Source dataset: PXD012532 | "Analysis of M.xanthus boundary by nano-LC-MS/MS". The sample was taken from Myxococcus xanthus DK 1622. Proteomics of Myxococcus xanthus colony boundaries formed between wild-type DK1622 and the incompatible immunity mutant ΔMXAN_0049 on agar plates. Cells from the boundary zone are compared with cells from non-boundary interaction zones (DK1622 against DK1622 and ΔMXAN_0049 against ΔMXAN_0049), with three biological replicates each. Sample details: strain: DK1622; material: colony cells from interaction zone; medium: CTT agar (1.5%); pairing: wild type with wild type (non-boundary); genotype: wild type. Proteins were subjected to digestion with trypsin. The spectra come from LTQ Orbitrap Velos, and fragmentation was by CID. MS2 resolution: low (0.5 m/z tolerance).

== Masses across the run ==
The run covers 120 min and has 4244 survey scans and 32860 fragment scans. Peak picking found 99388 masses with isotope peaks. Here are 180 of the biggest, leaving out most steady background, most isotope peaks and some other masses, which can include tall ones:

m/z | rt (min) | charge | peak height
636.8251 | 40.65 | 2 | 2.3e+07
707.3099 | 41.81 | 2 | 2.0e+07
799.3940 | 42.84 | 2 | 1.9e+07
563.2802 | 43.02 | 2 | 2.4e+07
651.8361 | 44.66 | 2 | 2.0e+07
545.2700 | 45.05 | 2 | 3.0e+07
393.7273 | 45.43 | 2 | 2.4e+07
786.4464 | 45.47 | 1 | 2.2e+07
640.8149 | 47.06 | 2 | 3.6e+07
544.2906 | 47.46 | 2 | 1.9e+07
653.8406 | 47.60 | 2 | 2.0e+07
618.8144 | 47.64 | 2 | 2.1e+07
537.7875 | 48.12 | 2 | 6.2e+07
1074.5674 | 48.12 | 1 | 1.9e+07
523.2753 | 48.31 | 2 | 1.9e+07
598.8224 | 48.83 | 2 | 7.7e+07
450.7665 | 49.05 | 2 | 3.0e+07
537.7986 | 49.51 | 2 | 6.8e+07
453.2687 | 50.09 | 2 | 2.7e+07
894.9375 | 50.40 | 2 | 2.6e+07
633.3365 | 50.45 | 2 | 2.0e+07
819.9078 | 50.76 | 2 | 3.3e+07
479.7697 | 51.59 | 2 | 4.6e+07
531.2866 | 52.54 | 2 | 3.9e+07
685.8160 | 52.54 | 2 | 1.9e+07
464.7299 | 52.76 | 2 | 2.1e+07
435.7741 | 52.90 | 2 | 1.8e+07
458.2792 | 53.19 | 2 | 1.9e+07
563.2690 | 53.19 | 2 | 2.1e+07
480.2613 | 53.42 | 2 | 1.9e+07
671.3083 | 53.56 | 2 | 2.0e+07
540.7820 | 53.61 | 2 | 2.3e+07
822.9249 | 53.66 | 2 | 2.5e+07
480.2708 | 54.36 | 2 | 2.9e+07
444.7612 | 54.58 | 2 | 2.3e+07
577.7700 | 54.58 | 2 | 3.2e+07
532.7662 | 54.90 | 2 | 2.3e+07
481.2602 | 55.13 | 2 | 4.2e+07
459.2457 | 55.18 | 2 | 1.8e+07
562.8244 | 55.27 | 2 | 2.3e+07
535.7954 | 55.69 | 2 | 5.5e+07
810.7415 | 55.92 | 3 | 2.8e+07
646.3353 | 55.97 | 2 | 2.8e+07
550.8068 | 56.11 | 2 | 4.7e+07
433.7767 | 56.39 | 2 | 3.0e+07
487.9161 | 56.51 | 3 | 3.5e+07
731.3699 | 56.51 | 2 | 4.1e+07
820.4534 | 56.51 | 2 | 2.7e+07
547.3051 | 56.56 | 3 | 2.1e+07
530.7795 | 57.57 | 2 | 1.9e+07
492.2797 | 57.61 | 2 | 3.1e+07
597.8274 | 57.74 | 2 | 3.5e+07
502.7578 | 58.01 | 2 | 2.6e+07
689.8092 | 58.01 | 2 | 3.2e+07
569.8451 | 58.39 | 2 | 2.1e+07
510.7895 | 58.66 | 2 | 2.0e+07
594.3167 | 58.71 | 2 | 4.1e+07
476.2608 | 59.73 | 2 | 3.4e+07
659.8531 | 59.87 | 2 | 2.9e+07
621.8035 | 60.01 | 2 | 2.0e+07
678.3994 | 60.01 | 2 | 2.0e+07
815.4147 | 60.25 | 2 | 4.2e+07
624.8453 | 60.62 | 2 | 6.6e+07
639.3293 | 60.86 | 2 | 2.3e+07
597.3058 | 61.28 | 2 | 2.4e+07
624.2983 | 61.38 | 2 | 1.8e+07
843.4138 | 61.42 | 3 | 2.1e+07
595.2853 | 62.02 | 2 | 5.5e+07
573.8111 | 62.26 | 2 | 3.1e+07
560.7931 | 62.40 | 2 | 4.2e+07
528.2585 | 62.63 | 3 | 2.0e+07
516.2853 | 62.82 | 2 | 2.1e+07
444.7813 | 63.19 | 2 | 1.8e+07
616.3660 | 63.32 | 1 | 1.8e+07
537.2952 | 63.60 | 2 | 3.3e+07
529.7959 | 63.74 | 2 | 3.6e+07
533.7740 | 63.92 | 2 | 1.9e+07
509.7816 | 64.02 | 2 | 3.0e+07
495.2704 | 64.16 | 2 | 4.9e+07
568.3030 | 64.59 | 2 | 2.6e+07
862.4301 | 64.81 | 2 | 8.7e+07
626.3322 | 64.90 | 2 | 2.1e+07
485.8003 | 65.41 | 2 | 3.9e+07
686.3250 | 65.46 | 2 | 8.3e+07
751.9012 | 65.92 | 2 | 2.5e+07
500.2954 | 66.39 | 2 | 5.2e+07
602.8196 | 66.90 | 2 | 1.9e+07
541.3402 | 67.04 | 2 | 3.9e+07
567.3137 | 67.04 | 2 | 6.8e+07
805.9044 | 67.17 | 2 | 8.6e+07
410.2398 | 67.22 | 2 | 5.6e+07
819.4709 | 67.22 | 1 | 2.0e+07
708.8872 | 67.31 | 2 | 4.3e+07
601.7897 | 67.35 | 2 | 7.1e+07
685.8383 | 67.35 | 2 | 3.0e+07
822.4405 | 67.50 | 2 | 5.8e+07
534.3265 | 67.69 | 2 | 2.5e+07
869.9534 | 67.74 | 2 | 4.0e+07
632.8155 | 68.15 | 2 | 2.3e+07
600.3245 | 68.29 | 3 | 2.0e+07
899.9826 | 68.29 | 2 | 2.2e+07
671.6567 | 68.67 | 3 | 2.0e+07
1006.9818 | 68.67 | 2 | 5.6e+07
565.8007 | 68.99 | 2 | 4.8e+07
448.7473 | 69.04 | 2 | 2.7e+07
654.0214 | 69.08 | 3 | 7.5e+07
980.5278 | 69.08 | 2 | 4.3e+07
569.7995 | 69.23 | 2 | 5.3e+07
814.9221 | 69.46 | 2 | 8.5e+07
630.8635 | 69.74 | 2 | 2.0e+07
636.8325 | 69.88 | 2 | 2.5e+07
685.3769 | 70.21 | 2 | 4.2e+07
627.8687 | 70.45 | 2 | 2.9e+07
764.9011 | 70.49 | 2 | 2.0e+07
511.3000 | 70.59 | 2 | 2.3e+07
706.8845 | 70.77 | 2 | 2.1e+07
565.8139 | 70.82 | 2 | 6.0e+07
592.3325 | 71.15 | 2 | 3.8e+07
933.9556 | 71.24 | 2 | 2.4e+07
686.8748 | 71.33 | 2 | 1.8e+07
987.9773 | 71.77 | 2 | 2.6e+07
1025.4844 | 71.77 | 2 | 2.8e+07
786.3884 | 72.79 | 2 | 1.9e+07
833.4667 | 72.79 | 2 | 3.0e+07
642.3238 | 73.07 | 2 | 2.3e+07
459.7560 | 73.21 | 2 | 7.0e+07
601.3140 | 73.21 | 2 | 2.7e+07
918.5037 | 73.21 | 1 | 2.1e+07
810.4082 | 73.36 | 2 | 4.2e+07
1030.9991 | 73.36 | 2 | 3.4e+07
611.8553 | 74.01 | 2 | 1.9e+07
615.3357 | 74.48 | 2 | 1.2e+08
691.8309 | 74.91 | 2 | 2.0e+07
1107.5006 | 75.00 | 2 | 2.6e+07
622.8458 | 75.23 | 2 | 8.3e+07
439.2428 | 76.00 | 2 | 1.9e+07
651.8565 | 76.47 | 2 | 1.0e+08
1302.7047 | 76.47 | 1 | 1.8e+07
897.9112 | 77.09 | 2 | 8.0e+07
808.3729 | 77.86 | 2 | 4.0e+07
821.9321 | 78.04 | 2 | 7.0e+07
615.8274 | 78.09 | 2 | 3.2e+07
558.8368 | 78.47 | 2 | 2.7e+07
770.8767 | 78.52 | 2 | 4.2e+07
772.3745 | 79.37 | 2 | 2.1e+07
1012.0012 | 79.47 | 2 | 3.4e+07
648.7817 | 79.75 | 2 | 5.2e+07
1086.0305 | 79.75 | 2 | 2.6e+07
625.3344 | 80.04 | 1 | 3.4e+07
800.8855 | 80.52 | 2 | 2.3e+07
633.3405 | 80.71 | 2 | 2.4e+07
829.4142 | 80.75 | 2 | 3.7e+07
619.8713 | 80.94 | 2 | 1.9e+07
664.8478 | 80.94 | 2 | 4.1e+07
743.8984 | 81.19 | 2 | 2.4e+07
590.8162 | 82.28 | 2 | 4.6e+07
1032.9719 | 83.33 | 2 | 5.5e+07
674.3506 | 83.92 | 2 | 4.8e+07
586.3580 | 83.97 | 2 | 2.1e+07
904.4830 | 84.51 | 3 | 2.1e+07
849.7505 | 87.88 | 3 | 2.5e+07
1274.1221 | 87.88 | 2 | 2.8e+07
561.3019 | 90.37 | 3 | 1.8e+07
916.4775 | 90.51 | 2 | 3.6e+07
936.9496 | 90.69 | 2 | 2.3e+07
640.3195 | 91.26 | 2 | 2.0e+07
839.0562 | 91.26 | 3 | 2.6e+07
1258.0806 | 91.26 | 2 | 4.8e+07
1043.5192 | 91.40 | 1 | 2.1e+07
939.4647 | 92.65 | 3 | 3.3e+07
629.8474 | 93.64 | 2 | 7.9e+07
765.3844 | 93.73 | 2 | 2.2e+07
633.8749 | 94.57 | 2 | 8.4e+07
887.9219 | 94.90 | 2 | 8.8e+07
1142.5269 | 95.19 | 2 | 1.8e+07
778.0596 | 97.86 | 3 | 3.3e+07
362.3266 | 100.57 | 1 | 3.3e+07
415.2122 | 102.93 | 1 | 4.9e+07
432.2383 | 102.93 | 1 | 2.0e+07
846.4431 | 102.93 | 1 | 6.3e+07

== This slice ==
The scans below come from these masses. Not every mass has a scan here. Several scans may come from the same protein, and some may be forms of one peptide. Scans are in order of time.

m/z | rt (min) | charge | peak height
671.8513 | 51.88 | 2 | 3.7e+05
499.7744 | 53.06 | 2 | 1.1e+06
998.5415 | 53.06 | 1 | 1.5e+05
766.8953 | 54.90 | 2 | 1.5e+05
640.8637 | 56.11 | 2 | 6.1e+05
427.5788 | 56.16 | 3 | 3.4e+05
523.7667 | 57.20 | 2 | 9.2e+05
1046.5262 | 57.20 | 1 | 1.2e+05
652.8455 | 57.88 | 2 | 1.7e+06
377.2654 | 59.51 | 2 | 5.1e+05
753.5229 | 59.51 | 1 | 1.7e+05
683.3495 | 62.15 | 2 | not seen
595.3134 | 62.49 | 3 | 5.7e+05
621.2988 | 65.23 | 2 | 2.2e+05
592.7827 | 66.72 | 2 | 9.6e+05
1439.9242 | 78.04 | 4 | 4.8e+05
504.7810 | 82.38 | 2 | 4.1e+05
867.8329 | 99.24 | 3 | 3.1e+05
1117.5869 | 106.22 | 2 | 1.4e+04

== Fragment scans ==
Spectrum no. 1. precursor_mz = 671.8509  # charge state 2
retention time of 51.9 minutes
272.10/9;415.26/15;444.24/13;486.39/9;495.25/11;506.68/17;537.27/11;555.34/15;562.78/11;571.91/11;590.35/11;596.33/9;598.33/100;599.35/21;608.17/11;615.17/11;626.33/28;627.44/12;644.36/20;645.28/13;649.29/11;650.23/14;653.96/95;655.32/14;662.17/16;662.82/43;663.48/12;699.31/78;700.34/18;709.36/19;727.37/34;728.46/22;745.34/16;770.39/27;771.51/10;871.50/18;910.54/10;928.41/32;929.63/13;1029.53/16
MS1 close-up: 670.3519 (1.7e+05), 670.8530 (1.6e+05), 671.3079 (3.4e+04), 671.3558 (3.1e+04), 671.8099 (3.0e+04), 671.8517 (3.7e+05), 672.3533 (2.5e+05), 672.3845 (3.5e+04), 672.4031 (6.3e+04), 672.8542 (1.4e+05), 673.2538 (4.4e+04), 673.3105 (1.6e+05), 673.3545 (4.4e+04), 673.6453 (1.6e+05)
Possible peptides:
* LSLTGTATPDNPR [confident]
From: Lipoprotein (MXAN_6820, Q1CXD6)
Annotation:
- 272.10: y2
- 415.26: b4
- 444.24: a5
- 555.34: b6-H2O
- 571.91: y11(2+)
- 598.33: y5
- 599.35: y5+i
- 626.33: b7-H2O
- 627.44: b7-H2O+i
- 644.36: b7
- 662.82: precursor-H2O(2+)
- 699.31: y6
- 700.34: y6+i
- 727.37: b8-H2O
- 745.34: b8
- 770.39: y7
- 771.51: y7+i
- 871.50: y8
- 928.41: y9
- 1029.53: y10

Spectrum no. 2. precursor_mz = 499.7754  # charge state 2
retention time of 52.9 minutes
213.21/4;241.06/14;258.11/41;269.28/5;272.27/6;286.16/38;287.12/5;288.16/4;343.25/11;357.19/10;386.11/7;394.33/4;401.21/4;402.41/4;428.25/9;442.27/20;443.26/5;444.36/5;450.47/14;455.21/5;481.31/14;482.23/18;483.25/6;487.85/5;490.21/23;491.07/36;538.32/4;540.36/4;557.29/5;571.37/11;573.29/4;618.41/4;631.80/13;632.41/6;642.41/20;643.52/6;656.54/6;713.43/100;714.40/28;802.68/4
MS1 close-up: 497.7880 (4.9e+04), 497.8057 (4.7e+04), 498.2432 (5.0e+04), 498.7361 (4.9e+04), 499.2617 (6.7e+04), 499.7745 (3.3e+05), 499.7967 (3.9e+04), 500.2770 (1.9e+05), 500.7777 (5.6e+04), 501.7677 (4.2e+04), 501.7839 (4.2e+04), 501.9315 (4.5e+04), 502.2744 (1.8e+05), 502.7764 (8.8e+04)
Possible peptides:
* WVAAEVPAR [confident]
From: Hydrolase, alpha/beta fold family (MXAN_0158, Q1DFY2)
Annotation:
- 258.11: a2
- 286.16: b2
- 343.25: y3
- 357.19: b3
- 428.25: b4
- 442.27: y4
- 443.26: y4+i
- 491.07: precursor-H2O(2+)
- 557.29: b5
- 571.37: y5
- 642.41: y6
- 643.52: y6+i
- 713.43: y7
- 714.40: y7+i

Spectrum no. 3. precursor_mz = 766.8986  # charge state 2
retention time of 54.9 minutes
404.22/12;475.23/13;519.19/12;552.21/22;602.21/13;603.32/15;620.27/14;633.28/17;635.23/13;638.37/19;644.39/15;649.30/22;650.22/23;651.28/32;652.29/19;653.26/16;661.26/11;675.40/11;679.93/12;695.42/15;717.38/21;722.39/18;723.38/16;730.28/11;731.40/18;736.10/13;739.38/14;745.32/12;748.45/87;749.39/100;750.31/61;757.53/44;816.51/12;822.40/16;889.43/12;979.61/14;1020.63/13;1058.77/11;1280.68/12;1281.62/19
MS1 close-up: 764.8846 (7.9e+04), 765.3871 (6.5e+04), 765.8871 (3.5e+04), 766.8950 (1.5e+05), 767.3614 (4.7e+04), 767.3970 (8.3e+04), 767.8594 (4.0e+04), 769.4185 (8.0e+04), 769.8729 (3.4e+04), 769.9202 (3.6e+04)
Possible peptides:
* NVVTVMATNQAGTAR [fairly confident]
From: DUF2135 domain-containing protein (MXAN_0582, Q1DES3)
Annotation:
- 404.22: y4
- 475.23: y5
- 603.32: y6
- 644.39: b6
- 651.28: y13-H2O(2+)
- 717.38: y7
- 757.53: precursor-H2O(2+)
- 816.51: b8
- 889.43: y9
- 1020.63: y10

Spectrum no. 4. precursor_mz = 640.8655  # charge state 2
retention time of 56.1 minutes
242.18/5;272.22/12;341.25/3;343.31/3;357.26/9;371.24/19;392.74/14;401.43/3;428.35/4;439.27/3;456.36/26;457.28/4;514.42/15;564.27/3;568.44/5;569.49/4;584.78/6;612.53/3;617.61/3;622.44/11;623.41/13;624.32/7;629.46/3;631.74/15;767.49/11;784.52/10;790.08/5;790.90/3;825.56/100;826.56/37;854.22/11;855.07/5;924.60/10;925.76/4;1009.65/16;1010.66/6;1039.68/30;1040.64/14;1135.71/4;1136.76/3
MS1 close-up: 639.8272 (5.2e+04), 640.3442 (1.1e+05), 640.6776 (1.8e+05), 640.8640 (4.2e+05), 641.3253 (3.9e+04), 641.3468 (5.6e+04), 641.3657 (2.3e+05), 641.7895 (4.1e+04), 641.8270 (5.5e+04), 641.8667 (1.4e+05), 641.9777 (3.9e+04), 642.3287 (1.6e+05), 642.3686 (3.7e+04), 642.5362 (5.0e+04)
Possible peptides:
* LKDVPVDIEPR [confident]
From: Conserved domain protein (MXAN_6050, Q1CZI8)
Annotation:
- 242.18: b2
- 272.22: y2
- 357.26: b3
- 401.43: y3
- 428.35: a4
- 439.27: b4-NH3
- 456.36: b4
- 457.28: b4+i
- 514.42: y4
- 629.46: y5
- 631.74: precursor-H2O(2+)
- 767.49: b7
- 825.56: y7
- 826.56: y7+i
- 924.60: y8
- 925.76: y8+i
- 1009.65: b9
- 1010.66: b9+i
- 1039.68: y9
- 1040.64: y9+i

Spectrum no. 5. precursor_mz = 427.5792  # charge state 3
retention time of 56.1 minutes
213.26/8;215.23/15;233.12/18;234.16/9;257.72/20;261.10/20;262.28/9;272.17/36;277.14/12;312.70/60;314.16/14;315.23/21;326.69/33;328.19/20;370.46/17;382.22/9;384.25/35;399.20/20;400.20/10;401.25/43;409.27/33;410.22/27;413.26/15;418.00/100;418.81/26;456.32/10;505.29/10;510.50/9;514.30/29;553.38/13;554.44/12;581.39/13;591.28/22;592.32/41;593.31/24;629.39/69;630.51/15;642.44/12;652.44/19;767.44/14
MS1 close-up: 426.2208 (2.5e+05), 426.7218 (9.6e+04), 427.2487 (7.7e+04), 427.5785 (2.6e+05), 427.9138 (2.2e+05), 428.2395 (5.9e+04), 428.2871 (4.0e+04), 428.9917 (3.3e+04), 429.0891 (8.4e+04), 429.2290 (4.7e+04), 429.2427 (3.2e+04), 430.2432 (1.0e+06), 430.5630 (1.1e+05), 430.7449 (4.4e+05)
Same neutral mass as scan 4, in a different charge state and at about the same time. Shared peaks include scan 4's b4, b7, y2, y3, y4 and y5.
Possible peptides:
* LKDVPVDIEPR [confident]
From: Conserved domain protein (MXAN_6050, Q1CZI8)
Annotation:
- 257.72: y4(2+)
- 272.17: y2
- 277.14: b5(2+)
- 315.23: y5(2+)
- 326.69: b6(2+)
- 384.25: b7(2+)
- 401.25: y3
- 413.26: y7(2+)
- 456.32: b4
- 505.29: b9(2+)
- 514.30: y4
- 553.38: b5
- 629.39: y5
- 630.51: y5+i
- 652.44: b6
- 767.44: b7

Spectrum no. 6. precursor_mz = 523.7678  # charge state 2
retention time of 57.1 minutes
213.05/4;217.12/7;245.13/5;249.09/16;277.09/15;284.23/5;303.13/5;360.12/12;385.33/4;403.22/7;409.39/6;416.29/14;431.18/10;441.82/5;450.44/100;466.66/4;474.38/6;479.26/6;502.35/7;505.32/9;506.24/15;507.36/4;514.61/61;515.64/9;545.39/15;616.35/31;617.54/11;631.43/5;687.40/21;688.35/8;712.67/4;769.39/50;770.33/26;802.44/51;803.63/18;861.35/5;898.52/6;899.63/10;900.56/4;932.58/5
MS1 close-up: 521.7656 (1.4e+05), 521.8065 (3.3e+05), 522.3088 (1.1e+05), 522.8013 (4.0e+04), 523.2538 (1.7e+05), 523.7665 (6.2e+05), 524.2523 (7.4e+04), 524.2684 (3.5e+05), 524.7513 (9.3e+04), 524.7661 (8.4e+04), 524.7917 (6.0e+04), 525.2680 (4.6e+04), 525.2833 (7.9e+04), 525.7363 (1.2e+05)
Possible peptides:
* FPDAAELQR [confident]
From: Conserved domain protein (MXAN_6050, Q1CZI8)
Annotation:
- 217.12: a2
- 245.13: b2
- 303.13: y2
- 360.12: b3
- 403.22: a4
- 416.29: y3
- 431.18: b4
- 450.44: y8(2+)
- 502.35: b5
- 514.61: precursor-H2O(2+)
- 545.39: y4
- 616.35: y5
- 617.54: y5+i
- 631.43: b6
- 687.40: y6
- 688.35: y6+i
- 802.44: y7
- 803.63: y7+i
- 899.63: y8
- 900.56: y8+i

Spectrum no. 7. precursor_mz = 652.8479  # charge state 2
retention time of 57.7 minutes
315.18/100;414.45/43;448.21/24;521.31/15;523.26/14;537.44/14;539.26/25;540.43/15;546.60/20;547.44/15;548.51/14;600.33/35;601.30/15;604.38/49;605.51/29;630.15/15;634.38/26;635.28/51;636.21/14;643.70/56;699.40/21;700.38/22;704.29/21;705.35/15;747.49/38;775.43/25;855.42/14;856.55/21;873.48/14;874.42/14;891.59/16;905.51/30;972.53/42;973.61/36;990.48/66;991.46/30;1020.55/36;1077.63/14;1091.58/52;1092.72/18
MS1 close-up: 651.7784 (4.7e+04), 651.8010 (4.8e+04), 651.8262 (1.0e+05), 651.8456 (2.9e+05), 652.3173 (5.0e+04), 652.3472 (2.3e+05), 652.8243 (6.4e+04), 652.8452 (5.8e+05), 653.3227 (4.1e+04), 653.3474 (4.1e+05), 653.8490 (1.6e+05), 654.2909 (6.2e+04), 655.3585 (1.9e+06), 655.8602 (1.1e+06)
Possible peptides:
* VNADGTFSVVPAK [confident]
From: Conserved domain protein (MXAN_6050, Q1CZI8)
Annotation:
- 315.18: y3
- 414.45: y4
- 537.44: y11-H2O(2+)
- 600.33: y6
- 601.30: y6+i
- 643.70: precursor-H2O(2+)
- 705.35: b7
- 747.49: y7
- 873.48: b9-H2O
- 905.51: y9
- 990.48: b10
- 991.46: b10+i
- 1020.55: y10
- 1091.58: y11
- 1092.72: y11+i

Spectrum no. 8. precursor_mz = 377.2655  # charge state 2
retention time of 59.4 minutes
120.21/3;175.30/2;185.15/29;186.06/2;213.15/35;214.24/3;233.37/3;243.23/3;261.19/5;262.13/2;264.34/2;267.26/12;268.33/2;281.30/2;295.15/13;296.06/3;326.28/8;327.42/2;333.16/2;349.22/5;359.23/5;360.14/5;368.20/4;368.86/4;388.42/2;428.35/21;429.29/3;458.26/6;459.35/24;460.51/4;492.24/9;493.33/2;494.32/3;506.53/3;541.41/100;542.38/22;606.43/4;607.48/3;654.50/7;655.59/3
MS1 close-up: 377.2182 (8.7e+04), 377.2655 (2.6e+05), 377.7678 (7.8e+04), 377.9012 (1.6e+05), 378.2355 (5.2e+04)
Possible peptides:
* VLLPIAK [fairly confident]
From: Conserved domain protein (MXAN_6050, Q1CZI8)
Annotation:
- 185.15: a2
- 213.15: b2
- 326.28: b3
- 428.35: y4
- 429.29: y4+i
- 541.41: y5
- 542.38: y5+i
- 607.48: b6
- 654.50: y6
- 655.59: y6+i

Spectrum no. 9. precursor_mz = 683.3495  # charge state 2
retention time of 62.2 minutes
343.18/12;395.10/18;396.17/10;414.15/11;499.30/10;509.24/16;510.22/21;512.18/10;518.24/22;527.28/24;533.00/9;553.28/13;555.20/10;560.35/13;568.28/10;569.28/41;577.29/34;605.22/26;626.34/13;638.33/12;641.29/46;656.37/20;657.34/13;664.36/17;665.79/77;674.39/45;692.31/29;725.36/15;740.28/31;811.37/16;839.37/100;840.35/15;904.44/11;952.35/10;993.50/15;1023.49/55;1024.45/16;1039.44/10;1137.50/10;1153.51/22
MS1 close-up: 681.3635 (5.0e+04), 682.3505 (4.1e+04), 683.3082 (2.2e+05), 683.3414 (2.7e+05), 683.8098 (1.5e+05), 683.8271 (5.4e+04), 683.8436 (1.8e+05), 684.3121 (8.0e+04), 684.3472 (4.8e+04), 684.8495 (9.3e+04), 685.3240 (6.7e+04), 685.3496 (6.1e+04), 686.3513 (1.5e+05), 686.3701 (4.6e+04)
Possible peptides:
* VINSLFSSGDGNR [fairly confident]
From: Conserved domain protein (MXAN_6050, Q1CZI8)
Annotation:
- 414.15: b4
- 499.30: a5
- 509.24: b5-H2O
- 510.22: b5-NH3
- 518.24: y5
- 527.28: b5
- 577.29: y11(2+)
- 605.22: y6
- 656.37: b6-H2O
- 692.31: y7
- 839.37: y8
- 840.35: y8+i
- 952.35: y9
- 1039.44: y10
- 1153.51: y11

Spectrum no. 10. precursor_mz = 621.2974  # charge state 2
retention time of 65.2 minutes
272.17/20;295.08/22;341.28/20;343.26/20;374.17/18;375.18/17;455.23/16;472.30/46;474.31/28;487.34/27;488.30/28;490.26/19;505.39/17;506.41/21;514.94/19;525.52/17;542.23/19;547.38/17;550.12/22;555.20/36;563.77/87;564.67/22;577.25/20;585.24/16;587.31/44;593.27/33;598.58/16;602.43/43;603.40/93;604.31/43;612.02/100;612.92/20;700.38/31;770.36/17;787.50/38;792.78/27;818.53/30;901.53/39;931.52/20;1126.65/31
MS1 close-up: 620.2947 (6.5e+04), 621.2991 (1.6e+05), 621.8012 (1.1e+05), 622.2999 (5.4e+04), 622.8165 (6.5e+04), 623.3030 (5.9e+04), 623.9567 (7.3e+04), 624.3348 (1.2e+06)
Possible peptides:
* GPWNSLDEARP [confident]
From: Conserved domain protein (MXAN_6050, Q1CZI8)
Annotation:
- 272.17: y2
- 341.28: b3
- 343.26: y3
- 455.23: b4
- 472.30: y4
- 542.23: b5
- 563.77: b10(2+)
- 587.31: y5
- 593.27: y10(2+)
- 612.02: precursor-H2O(2+)
- 700.38: y6
- 770.36: b7
- 787.50: y7
- 901.53: y8
- 1126.65: b10

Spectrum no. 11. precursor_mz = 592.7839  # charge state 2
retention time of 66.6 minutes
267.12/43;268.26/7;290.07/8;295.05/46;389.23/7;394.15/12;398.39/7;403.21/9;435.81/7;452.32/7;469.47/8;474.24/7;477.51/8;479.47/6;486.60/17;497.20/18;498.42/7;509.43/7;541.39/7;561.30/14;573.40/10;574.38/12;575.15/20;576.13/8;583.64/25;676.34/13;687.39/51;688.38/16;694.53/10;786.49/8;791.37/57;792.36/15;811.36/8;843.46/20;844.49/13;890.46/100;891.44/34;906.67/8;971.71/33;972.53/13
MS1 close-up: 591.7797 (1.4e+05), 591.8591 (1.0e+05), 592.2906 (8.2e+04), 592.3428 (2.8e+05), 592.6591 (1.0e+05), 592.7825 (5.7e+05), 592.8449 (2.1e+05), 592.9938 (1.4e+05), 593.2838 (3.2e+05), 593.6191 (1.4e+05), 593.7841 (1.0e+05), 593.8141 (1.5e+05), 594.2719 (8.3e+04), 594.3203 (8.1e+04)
Possible peptides: no confident match

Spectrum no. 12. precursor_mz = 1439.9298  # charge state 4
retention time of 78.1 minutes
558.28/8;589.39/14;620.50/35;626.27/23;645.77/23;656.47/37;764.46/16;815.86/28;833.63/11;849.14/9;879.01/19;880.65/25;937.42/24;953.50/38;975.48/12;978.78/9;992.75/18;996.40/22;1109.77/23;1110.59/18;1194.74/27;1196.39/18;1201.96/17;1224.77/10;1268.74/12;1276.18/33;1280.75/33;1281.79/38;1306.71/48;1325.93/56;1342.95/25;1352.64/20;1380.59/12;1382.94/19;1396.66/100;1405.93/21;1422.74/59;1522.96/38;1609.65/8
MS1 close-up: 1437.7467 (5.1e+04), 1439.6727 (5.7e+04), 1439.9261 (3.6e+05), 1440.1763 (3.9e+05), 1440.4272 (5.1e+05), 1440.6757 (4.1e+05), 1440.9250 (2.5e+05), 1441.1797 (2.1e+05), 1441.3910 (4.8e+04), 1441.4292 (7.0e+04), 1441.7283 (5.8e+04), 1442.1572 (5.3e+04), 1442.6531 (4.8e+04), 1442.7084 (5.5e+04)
Possible peptides: no peptide assigned

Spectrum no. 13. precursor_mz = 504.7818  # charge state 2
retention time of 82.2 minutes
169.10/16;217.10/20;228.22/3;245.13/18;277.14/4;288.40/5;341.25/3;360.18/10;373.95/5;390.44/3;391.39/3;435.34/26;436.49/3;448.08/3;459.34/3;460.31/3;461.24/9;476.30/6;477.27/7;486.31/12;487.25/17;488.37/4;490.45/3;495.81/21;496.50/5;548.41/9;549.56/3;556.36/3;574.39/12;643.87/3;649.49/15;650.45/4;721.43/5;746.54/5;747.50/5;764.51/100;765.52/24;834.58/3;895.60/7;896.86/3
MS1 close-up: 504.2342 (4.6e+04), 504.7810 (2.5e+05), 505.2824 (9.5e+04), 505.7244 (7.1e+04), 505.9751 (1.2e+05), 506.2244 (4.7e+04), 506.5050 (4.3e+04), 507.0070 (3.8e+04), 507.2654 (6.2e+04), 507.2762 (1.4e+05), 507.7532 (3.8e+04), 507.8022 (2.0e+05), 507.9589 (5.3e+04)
Possible peptides:
* LMDTLFLR [confident]
From: Conserved domain protein (MXAN_6050, Q1CZI8)
Annotation:
- 217.10: a2
- 228.22: b2-NH3
- 245.13: b2
- 288.40: y2
- 360.18: b3
- 435.34: y3
- 436.49: y3+i
- 461.24: b4
- 495.81: precursor-H2O(2+)
- 548.41: y4
- 549.56: y4+i
- 556.36: b5-H2O
- 574.39: b5
- 649.49: y5
- 650.45: y5+i
- 721.43: b6
- 746.54: y6-H2O
- 747.50: y6-NH3
- 764.51: y6
- 765.52: y6+i
- 834.58: b7
- 895.60: y7

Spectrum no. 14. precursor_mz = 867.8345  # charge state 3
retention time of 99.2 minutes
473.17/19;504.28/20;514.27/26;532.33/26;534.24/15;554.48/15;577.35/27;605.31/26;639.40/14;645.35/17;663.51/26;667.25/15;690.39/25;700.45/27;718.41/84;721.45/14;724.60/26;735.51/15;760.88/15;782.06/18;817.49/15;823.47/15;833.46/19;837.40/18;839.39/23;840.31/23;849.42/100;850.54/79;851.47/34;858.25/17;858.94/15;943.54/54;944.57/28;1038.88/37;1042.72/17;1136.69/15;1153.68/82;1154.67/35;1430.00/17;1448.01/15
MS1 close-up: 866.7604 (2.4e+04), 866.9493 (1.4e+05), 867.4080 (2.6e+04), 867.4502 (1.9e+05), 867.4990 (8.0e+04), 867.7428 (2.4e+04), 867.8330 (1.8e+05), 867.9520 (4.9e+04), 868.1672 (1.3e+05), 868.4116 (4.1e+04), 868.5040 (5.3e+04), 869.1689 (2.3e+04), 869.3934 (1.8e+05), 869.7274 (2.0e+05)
Possible peptides:
* VEGLVLLNTVPAAGLPLPPDAAGLFR picked at isotope +1 [tentative]
From: Hydrolase, alpha/beta fold family (MXAN_0158, Q1DFY2), if the peptide is right
Annotation:
- 577.35: y11(2+)
- 639.40: b13(2+)
- 724.60: b7 or b15(2+)
- 782.06: y16(2+)
- 943.54: y9
- 944.57: y9+i
- 1038.88: b10
- 1136.69: y11-NH3
- 1153.68: y11
- 1154.67: y11+i
- 1430.00: b15-H2O
- 1448.01: b15

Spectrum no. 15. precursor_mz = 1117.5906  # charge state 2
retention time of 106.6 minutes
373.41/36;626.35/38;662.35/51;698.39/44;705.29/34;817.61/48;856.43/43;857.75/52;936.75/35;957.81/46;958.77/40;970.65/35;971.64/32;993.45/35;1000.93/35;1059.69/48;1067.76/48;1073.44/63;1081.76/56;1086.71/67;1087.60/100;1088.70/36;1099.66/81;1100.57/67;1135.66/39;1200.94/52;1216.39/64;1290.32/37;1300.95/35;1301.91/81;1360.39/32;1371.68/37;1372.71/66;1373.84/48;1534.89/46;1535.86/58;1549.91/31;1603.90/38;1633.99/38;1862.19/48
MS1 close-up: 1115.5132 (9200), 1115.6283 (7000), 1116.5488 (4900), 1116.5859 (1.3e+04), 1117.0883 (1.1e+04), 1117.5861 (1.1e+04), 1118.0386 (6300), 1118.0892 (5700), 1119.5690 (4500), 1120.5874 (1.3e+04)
Possible peptides: unidentified

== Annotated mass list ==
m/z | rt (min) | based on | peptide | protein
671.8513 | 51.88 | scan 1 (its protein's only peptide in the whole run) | LSLTGTATPDNPR | Lipoprotein (Q1CXD6) (rests on one peptide)
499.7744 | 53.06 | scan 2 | WVAAEVPAR | Hydrolase, alpha/beta fold family (Q1DFY2)
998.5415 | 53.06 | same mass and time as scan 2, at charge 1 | WVAAEVPAR | Hydrolase, alpha/beta fold family (Q1DFY2)
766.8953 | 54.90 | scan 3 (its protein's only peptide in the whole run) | NVVTVMATNQAGTAR | DUF2135 domain-containing protein (Q1DES3) (rests on one peptide)
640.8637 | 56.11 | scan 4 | LKDVPVDIEPR | Conserved domain protein (Q1CZI8)
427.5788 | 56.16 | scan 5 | LKDVPVDIEPR | Conserved domain protein (Q1CZI8)
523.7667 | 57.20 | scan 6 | FPDAAELQR | Conserved domain protein (Q1CZI8)
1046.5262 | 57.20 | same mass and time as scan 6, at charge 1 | FPDAAELQR | Conserved domain protein (Q1CZI8)
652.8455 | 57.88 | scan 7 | VNADGTFSVVPAK | Conserved domain protein (Q1CZI8)
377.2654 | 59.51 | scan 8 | VLLPIAK | Conserved domain protein (Q1CZI8)
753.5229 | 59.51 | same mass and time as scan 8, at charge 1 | VLLPIAK | Conserved domain protein (Q1CZI8)
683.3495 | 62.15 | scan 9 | VINSLFSSGDGNR | Conserved domain protein (Q1CZI8)
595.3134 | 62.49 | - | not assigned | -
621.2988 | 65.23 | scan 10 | GPWNSLDEARP | Conserved domain protein (Q1CZI8)
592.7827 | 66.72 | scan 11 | not assigned | -
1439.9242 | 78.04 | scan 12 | not assigned | -
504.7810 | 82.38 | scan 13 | LMDTLFLR | Conserved domain protein (Q1CZI8)
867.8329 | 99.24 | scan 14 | VEGLVLLNTVPAAGLPLPPDAAGLFR picked at isotope +1 (uncertain) | Hydrolase, alpha/beta fold family (Q1DFY2), if the peptide is right
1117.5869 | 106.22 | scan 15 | not assigned | -

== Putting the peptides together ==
- Scans 4, 5, 6, 7, 8, 9, 10 and 13: 7 peptides of Conserved domain protein (MXAN_6050, Q1CZI8). These scans cover residues 104-112, 146-153, 186-196, 381-393, 430-436, 559-571 and 616-626 of its 639 residues.